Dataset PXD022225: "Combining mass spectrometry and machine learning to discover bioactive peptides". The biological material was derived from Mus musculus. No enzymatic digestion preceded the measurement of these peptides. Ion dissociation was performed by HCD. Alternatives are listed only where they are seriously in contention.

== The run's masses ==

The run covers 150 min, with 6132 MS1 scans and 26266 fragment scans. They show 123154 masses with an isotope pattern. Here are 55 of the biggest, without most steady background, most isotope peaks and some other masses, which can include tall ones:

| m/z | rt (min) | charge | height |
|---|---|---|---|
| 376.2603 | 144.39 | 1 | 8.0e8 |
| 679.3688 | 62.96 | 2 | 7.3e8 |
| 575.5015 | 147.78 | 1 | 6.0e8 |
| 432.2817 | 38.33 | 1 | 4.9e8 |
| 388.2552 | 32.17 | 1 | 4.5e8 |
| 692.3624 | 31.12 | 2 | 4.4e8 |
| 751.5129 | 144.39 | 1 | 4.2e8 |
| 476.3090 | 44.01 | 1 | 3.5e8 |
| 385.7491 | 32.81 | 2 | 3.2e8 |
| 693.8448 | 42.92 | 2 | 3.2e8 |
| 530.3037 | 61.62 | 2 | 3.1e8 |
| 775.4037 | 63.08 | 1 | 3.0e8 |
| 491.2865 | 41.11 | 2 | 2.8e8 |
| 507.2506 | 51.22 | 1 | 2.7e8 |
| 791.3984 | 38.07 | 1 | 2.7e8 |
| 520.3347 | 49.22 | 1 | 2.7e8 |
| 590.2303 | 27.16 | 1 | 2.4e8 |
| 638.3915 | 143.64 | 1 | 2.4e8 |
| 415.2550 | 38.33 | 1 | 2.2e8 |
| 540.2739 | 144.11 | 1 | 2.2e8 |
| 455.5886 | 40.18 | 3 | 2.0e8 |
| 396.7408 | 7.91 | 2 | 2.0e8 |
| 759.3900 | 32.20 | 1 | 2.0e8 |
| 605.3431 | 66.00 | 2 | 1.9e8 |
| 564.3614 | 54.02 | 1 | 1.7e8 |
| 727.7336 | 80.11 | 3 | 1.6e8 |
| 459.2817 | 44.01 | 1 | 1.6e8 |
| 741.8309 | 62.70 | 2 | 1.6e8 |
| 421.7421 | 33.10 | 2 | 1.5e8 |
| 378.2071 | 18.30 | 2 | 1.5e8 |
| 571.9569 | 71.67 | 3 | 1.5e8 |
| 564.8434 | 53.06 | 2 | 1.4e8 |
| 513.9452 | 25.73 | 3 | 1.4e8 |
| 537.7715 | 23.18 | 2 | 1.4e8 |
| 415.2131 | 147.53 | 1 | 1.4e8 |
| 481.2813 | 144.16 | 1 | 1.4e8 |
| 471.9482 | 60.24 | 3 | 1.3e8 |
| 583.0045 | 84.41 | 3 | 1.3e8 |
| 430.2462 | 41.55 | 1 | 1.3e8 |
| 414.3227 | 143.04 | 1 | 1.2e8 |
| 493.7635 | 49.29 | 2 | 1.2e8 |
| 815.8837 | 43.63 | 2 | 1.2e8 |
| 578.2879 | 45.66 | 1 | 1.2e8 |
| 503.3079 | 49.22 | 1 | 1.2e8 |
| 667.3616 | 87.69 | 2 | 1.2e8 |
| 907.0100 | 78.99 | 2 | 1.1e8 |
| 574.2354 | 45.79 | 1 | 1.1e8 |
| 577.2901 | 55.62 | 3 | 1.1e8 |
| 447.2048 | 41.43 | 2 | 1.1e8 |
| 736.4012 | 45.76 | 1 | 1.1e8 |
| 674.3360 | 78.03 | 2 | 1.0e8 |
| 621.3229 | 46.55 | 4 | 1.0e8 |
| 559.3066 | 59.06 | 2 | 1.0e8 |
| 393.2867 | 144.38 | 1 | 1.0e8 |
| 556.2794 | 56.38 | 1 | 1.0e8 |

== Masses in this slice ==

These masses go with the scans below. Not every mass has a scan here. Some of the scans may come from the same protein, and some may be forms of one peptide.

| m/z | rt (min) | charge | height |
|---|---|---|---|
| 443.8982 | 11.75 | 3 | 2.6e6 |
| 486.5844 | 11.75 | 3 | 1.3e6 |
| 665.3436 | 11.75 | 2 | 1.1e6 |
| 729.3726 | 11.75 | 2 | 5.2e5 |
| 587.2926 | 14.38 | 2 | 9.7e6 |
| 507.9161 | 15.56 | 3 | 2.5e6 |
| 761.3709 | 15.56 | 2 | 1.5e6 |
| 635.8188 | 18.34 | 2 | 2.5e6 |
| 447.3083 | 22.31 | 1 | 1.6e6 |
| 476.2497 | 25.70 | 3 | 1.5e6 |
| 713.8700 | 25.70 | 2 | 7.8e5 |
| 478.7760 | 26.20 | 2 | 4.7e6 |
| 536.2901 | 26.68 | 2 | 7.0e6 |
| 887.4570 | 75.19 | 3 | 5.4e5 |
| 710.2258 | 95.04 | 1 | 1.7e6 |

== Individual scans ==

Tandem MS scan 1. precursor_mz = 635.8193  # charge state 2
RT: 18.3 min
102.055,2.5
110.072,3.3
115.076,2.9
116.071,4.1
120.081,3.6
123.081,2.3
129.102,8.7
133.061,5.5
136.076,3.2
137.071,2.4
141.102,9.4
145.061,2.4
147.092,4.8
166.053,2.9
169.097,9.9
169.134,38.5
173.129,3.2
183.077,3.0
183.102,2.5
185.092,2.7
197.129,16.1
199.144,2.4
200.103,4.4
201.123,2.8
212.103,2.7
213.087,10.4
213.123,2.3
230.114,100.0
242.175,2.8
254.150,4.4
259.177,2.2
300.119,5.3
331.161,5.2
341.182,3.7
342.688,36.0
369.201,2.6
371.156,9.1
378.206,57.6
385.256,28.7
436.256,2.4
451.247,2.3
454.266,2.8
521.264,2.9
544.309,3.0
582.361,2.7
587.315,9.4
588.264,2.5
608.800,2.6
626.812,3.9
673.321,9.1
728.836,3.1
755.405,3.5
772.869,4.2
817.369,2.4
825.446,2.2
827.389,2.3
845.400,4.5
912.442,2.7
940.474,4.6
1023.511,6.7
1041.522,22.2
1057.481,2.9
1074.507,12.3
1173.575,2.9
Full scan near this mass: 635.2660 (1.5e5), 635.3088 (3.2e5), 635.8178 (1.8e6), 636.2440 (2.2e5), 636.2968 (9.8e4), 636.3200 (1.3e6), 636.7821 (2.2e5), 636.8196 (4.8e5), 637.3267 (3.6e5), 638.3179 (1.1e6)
Assigned peaks:
102.055: imm. E
133.061: y1
145.061: internal GS
169.134: a2
173.129: internal SL-CO
197.129: b2
201.123: internal SL
212.103: y2-H2O
213.087: y2-NH3
230.114: y2
254.150: b3
331.161: y3
341.182: b4
436.256: b5-H2O
454.266: b5
521.264: b10++
582.361: b6
626.812: precursor-H2O++
817.369: y7
825.446: b8
912.442: y8-H2O
940.474: b9
1023.511: b10-H2O
1041.522: b10
1057.481: y10-NH3
1074.507: y10
1173.575: y11
What it could be: {"PVGSLKNEDTPN": 0.99}
Protein: Secretogranin-2 (Scg2, Q03517)

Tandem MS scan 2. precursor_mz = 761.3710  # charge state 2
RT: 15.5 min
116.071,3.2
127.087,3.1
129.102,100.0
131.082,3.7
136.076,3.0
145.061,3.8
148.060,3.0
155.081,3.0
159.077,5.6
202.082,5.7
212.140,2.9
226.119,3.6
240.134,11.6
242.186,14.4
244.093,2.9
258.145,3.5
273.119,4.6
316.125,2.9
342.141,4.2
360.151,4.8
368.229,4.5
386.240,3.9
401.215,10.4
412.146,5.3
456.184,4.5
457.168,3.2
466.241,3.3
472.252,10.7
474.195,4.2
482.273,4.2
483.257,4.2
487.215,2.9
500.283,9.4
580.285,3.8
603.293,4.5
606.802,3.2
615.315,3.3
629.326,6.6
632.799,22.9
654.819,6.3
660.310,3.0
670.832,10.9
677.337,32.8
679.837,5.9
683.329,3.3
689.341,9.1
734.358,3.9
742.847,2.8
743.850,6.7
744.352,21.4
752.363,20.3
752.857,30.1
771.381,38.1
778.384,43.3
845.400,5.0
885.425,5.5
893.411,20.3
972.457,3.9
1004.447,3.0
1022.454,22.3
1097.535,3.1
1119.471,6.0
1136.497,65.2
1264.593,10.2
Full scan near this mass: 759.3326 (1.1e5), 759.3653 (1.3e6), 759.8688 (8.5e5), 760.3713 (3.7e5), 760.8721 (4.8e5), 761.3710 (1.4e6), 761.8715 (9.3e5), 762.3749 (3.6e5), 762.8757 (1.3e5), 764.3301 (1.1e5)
Assigned peaks:
136.076: imm. Y
145.061: b2
240.134: b3-H2O
242.186: internal LK
244.093: internal NE
258.145: b3
368.229: b4-H2O
386.240: b4
466.241: y3
482.273: b5-H2O
483.257: b5-NH3
487.215: internal KNED
500.283: b5
580.285: y4
606.802: b11++
629.326: b6
632.799: y10++
660.310: y5-NH3
670.832: b12++
677.337: y5
689.341: y11++
744.352: b7
752.363: precursor-H2O++
752.857: precursor-NH3++
778.384: y6
845.400: b8
893.411: y7
1004.447: y8-H2O
1022.454: y8
1119.471: y9-NH3
1136.497: y9
1264.593: y10
What it could be: {"GSLKNEDTPNRQY": 0.99}
Protein: Secretogranin-2 (Scg2, Q03517)

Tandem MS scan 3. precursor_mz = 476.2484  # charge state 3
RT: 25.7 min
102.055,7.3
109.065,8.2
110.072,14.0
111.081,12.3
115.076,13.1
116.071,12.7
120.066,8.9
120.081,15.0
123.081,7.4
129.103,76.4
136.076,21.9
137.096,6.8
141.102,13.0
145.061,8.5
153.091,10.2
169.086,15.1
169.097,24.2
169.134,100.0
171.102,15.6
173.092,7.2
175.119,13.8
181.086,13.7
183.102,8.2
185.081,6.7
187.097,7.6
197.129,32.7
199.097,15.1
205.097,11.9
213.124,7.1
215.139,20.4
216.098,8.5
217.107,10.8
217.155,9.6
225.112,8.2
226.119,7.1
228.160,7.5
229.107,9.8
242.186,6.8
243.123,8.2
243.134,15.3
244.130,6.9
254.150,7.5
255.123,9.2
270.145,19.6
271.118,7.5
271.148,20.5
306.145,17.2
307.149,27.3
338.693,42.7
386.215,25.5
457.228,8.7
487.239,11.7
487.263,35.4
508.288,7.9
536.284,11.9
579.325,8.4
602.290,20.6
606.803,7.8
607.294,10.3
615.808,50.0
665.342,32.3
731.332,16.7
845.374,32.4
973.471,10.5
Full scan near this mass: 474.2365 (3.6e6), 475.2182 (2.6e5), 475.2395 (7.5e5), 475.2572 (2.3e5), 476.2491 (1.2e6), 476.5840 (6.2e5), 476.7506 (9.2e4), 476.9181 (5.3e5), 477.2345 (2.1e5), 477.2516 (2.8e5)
Compared with scan 1, this peptide measures about 156.10 Da heavier. Recurring here: scan 1's b2 and b3. Moved by the same mass: scan 1's y2 to 386.215 (y3 here), y3 to 487.263 (y4 here), y7 to 973.471 (y8 here).
Assigned peaks:
102.055: imm. E
169.134: a2
175.119: y1
197.129: b2
226.119: internal VGS-H2O
244.130: internal VGS
254.150: b3
386.215: y3
487.239: y8++
487.263: y4
602.290: y5
606.803: y11-H2O++
607.294: y11-NH3++
615.808: y11++
665.342: y12++
731.332: y6
845.374: y7
973.471: y8
What it could be: {"PVGSLKNEDTPNR": 0.99}
Protein: Secretogranin-2 (Scg2, Q03517)

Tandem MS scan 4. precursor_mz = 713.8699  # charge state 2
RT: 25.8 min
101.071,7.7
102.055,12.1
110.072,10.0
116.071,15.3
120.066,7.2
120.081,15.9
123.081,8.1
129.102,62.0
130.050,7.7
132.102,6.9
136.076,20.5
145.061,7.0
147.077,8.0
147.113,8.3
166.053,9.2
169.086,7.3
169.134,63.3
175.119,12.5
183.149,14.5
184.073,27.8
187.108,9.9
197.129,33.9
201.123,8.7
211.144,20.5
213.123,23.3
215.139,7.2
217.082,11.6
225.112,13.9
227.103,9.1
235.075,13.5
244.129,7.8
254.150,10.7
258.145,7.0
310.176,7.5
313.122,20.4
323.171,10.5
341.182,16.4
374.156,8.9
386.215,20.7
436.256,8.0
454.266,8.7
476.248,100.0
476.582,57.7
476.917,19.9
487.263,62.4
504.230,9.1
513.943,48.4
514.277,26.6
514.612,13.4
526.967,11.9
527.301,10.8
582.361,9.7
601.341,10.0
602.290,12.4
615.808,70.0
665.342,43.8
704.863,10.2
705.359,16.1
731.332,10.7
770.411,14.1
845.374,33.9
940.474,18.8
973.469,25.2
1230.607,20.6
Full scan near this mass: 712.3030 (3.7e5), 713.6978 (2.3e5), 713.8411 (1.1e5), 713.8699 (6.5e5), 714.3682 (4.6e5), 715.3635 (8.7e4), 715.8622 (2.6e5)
Same neutral mass as scan 3, in a different charge state and at about the same time. The peaks in common include that scan's y3, y4, y5, y6, y7, y8, y11++ and y12++.
Assigned peaks:
102.055: imm. E
145.061: internal GS
169.134: a2
175.119: y1
197.129: b2
201.123: internal SL
217.082: internal DT
244.129: internal VGS
254.150: b3
258.145: internal GSL
323.171: b4-H2O
341.182: b4
386.215: y3
436.256: b5-H2O
454.266: b5
487.263: y4
582.361: b6
602.290: y5
615.808: y11++
665.342: y12++
704.863: precursor-H2O++
705.359: precursor-NH3++
731.332: y6
845.374: y7
940.474: b9
973.469: y8
1230.607: y11
What it could be: {"PVGSLKNEDTPNR": 0.99}
Protein: Secretogranin-2 (Scg2, Q03517)

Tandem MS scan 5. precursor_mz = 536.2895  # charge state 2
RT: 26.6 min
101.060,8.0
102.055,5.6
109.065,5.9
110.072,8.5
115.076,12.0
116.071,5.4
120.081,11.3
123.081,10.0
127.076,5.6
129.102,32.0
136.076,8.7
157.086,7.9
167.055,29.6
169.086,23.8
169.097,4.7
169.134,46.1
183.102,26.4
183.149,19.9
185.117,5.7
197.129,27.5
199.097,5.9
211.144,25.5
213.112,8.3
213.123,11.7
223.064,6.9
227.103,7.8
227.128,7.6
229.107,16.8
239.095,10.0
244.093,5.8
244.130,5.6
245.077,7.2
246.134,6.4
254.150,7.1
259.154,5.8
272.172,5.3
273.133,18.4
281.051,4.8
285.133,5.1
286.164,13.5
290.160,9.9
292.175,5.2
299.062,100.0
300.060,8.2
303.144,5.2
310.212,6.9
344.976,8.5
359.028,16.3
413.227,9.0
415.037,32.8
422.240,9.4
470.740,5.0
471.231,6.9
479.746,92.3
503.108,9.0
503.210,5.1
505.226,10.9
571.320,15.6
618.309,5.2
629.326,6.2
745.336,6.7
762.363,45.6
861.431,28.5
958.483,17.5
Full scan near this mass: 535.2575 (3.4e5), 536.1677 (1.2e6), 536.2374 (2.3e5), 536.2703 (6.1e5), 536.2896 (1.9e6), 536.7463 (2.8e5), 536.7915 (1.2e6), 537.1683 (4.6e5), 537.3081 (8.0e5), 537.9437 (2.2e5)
Assigned peaks:
102.055: imm. E
183.149: a2
211.144: b2
244.130: internal VGS
245.077: y2-H2O
254.150: internal PVG
310.212: b3
470.740: y9-H2O++
471.231: y9-NH3++
479.746: y9++
505.226: y4
618.309: y5
745.336: y7-NH3
762.363: y7
861.431: y8
958.483: y9
What it could be: {"IPVGSLKNED": 0.99}
Protein: Secretogranin-2 (Scg2, Q03517)

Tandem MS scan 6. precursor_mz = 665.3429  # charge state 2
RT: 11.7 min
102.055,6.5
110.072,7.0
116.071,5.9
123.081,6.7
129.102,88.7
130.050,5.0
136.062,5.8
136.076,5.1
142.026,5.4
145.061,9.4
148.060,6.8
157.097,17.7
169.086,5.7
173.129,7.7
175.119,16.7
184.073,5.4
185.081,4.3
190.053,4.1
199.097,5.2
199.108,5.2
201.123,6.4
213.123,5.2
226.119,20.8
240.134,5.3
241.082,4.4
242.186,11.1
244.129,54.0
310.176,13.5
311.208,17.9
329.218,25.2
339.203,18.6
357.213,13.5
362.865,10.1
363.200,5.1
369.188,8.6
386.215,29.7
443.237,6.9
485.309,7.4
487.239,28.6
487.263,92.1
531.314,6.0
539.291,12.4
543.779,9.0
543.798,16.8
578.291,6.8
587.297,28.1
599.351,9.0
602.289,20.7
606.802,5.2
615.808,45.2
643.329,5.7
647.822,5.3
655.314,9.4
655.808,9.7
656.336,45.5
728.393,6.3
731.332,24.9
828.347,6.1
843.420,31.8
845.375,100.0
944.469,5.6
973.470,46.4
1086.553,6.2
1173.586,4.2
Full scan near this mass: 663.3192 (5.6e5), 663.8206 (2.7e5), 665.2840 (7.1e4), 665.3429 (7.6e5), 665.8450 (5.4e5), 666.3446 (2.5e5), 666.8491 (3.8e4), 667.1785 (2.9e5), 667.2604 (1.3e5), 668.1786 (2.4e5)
Against scan 3, the neutral mass is about 97.05 Da lighter. Recurring here: that scan's y3, y4, y5, y6, y7, y8, y8++ and y11++. Shifted by that mass: scan 3's b3 to 157.097 (b2 here).
Assigned peaks:
102.055: imm. E
129.102: a2
145.061: internal GS
157.097: b2
173.129: internal SL-CO
175.119: y1
199.108: internal TP
201.123: internal SL
226.119: b3-H2O
242.186: internal LK
244.129: b3
329.218: a4
339.203: b4-H2O
357.213: b4
369.188: y3-NH3
386.215: y3
485.309: b5
487.239: y8++
487.263: y4
543.779: y9++
578.291: b11++
587.297: y10++
599.351: b6
602.289: y5
606.802: y11-H2O++
615.808: y11++
656.336: precursor-H2O++
728.393: b7
731.332: y6
828.347: y7-NH3
843.420: b8
845.375: y7
944.469: b9
973.470: y8
1086.553: y9
1173.586: y10
What it could be: {"VGSLKNEDTPNR": 0.99}
Protein: Secretogranin-2 (Scg2, Q03517)

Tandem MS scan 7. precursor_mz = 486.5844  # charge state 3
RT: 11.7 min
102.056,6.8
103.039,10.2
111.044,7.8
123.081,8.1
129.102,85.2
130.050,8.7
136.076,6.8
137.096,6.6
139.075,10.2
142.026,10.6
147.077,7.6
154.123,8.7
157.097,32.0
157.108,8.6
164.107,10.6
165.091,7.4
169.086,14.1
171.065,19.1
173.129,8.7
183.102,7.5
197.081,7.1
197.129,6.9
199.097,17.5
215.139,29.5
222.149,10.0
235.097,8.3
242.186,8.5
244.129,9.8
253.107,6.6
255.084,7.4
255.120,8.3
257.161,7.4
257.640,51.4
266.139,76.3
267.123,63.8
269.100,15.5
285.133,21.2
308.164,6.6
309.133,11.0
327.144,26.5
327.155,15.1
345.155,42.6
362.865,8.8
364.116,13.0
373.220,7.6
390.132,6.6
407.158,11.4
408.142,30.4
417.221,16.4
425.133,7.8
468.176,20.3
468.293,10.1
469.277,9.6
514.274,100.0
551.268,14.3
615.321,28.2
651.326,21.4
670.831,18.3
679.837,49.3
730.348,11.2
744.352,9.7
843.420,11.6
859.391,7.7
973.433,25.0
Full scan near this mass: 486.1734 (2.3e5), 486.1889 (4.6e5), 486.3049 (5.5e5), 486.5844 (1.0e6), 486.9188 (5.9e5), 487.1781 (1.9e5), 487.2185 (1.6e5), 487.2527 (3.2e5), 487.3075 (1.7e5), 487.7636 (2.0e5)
Against scan 6, the neutral mass is about 128.06 Da heavier. Shared peaks include scan 6's b2, b3 and b8. Shifted by that mass: that scan's y3 to 514.274 (y4 here), y4 to 615.321 (y5 here), y5 to 730.348 (y6 here), y6 to 859.391 (y7 here), y7 to 973.433 (y8 here).
Assigned peaks:
102.056: imm. E
129.102: a2
130.050: y1-NH3
147.077: y1
157.097: b2
242.186: internal LK
244.129: b3
257.640: y4++
308.164: y5++
417.221: y3
514.274: y4
551.268: y9++
615.321: y5
651.326: y11++
670.831: y12-H2O++
679.837: y12++
730.348: y6
843.420: b8
859.391: y7
973.433: y8
What it could be: {"VGSLKNEDTPNRQ": 0.99}
Protein: Secretogranin-2 (Scg2, Q03517)

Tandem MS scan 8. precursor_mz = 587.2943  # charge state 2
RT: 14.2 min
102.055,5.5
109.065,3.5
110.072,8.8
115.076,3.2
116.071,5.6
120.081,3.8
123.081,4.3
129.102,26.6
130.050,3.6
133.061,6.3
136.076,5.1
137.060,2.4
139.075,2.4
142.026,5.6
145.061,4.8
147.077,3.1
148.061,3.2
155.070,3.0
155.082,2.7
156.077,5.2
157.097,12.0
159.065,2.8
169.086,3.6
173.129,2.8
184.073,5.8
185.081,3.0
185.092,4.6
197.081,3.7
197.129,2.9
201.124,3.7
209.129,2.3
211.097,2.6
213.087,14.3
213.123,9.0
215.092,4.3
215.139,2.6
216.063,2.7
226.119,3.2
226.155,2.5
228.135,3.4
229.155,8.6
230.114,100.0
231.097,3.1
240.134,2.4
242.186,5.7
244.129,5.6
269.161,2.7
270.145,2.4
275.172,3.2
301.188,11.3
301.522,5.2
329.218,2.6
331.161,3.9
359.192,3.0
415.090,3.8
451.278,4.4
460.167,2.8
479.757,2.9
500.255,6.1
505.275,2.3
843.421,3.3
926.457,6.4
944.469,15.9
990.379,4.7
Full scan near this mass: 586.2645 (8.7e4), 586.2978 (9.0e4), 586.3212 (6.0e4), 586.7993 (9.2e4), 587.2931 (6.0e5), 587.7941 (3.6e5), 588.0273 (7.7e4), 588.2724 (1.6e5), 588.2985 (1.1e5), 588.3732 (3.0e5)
Relative to scan 1, the neutral mass is about 97.05 Da lighter. Recurring here: scan 1's y1, y2 and y3. Shifted by that mass: that scan's b3 to 157.097 (b2 here), b4 to 244.129 (b3 here), b9 to 843.421 (b8 here), b10 to 944.469 (b9 here).
Assigned peaks:
102.055: imm. E
129.102: a2
133.061: y1
145.061: internal GS
157.097: b2
173.129: internal SL-CO
201.124: internal SL
213.087: y2-NH3
226.119: b3-H2O
230.114: y2
242.186: internal LK
244.129: b3
329.218: internal SLK
331.161: y3
460.167: internal NEDT
843.421: b8
926.457: b9-H2O
944.469: b9
What it could be: {"VGSLKNEDTPN": 0.99}
Protein: Secretogranin-2 (Scg2, Q03517)

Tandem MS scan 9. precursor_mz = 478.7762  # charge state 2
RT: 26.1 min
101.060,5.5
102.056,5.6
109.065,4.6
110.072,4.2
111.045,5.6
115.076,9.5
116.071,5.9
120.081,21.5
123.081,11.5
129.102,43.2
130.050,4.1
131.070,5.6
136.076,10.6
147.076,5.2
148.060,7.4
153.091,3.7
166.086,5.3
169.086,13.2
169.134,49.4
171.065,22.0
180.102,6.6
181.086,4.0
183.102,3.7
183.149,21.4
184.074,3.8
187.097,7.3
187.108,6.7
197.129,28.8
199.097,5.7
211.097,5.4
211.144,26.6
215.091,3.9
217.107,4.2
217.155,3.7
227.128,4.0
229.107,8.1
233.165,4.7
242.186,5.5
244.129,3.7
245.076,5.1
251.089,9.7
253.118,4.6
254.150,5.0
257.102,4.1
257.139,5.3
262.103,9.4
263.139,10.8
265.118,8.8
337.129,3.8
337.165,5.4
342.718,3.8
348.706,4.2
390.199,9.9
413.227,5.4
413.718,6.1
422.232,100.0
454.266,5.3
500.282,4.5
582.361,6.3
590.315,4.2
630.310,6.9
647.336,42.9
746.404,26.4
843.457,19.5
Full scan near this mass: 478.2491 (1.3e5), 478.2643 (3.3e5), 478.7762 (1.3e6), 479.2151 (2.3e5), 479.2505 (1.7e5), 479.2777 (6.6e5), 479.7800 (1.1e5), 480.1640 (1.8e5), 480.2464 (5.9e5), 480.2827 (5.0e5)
Relative to scan 5, this peptide measures about 115.03 Da lighter. The peaks in common include scan 5's b2. Moved by the same mass, divided by the ion's charge: that scan's y4 to 390.199 (y3 here), y7 to 647.336 (y6 here), y8 to 746.404 (y7 here), y9 to 843.457 (y8 here), y9++ to 422.232 (y8++ here).
Assigned peaks:
102.056: imm. E
130.050: y1-H2O
148.060: y1
169.134: internal PV-CO
183.149: a2
197.129: internal PV
211.144: b2
242.186: internal LK
244.129: internal VGS
245.076: y2-NH3
254.150: internal PVG
262.103: y2
390.199: y3
413.227: y8-H2O++
413.718: y8-NH3++
422.232: y8++
454.266: b5
582.361: internal PVGSLK
590.315: y5
630.310: y6-NH3
647.336: y6
746.404: y7
843.457: y8
What it could be: {"IPVGSLKNE": 0.99}
Protein: Secretogranin-2 (Scg2, Q03517)

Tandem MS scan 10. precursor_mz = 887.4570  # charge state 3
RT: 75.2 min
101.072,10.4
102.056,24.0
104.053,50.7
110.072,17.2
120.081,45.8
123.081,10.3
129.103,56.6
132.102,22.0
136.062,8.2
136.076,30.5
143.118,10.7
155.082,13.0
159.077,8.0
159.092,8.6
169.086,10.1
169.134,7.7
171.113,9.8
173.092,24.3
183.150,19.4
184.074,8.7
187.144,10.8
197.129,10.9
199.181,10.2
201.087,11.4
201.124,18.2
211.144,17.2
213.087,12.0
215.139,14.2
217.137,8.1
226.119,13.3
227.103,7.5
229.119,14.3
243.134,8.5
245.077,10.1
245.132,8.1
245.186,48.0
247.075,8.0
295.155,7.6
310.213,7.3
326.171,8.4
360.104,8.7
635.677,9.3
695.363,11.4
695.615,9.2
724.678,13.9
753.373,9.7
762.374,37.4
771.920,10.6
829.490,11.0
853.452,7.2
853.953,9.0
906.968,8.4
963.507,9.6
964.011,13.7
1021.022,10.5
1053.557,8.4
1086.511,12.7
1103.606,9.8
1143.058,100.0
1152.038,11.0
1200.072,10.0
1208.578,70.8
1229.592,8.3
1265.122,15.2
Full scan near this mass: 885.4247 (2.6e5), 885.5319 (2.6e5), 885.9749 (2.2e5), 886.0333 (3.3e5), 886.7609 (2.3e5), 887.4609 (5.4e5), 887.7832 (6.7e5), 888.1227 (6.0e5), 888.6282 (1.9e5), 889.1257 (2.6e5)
Assigned peaks:
101.072: imm. Q
102.056: imm. E
104.053: imm. M
132.102: y1
136.076: imm. Y
183.150: a2
211.144: b2
245.186: y2
310.213: b3
360.104: internal DED
906.968: b16++
963.507: b17++
964.011: b17++ M+1
1021.022: b18++
1053.557: b10
1143.058: b20++
1200.072: b21-NH3++
1208.578: b21++
1265.122: b22++
What it could be: {"IPVGSLKNEDTPNRQYLDEDMLL": 0.90}
Protein: Secretogranin-2 (Scg2, Q03517)

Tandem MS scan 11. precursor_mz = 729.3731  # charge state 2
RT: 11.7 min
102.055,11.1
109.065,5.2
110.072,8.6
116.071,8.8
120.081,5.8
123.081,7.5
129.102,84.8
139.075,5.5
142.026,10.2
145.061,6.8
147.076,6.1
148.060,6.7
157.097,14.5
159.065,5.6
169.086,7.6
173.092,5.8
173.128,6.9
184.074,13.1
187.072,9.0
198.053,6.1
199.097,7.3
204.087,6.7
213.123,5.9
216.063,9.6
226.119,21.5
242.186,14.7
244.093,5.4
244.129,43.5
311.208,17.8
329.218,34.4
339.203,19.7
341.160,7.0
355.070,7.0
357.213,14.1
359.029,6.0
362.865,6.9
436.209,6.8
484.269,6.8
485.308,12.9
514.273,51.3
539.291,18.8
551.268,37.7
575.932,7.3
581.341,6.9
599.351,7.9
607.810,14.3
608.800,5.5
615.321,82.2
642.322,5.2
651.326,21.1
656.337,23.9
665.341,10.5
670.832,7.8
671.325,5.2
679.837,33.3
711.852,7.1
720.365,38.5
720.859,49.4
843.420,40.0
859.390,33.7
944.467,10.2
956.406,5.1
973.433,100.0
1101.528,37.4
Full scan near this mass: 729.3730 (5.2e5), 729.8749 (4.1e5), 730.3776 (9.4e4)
Same neutral mass as scan 7, at another charge and at about the same time. Recurring here: that scan's y1, y4, y5, y7, y8, y9++, y11++ and y12++.
Assigned peaks:
102.055: imm. E
129.102: a2
145.061: internal GS
147.076: y1
157.097: b2
226.119: b3-H2O
242.186: internal LK
244.093: internal NE
244.129: b3
329.218: a4
339.203: b4-H2O
357.213: b4
485.308: b5
514.273: y4
551.268: y9++
581.341: b6-H2O
599.351: b6
607.810: y10++
615.321: y5
642.322: y11-H2O++
651.326: y11++
656.337: b12++
670.832: y12-H2O++
671.325: y12-NH3++
679.837: y12++
720.365: precursor-H2O++
720.859: precursor-NH3++
843.420: b8
859.390: y7
944.467: b9
956.406: y8-NH3
973.433: y8
1101.528: y9
What it could be: {"VGSLKNEDTPNRQ": 0.99}
Protein: Secretogranin-2 (Scg2, Q03517)

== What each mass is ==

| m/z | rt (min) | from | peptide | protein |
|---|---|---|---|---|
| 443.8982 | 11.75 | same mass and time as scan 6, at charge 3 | VGSLKNEDTPNR | Scg2 |
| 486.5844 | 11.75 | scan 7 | VGSLKNEDTPNRQ | Scg2 |
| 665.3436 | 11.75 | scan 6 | VGSLKNEDTPNR | Scg2 |
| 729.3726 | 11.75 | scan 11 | VGSLKNEDTPNRQ | Scg2 |
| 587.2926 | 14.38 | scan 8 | VGSLKNEDTPN | Scg2 |
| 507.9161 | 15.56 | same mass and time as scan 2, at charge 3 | GSLKNEDTPNRQY | Scg2 |
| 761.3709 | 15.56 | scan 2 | GSLKNEDTPNRQY | Scg2 |
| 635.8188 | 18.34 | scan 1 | PVGSLKNEDTPN | Scg2 |
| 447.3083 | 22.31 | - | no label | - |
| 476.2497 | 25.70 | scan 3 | PVGSLKNEDTPNR | Scg2 |
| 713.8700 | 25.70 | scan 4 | PVGSLKNEDTPNR | Scg2 |
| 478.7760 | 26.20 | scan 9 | IPVGSLKNE | Scg2 |
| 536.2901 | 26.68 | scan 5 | IPVGSLKNED | Scg2 |
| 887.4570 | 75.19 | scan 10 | IPVGSLKNEDTPNRQYLDEDMLL | Scg2 |
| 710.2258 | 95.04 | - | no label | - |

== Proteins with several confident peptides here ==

- Scans 1, 2, 3, 4, 5, 6, 7, 8, 9, 10 and 11: 9 peptides of Secretogranin-2 (Scg2, Q03517). These scans cover residues 569-591 of its 617 residues.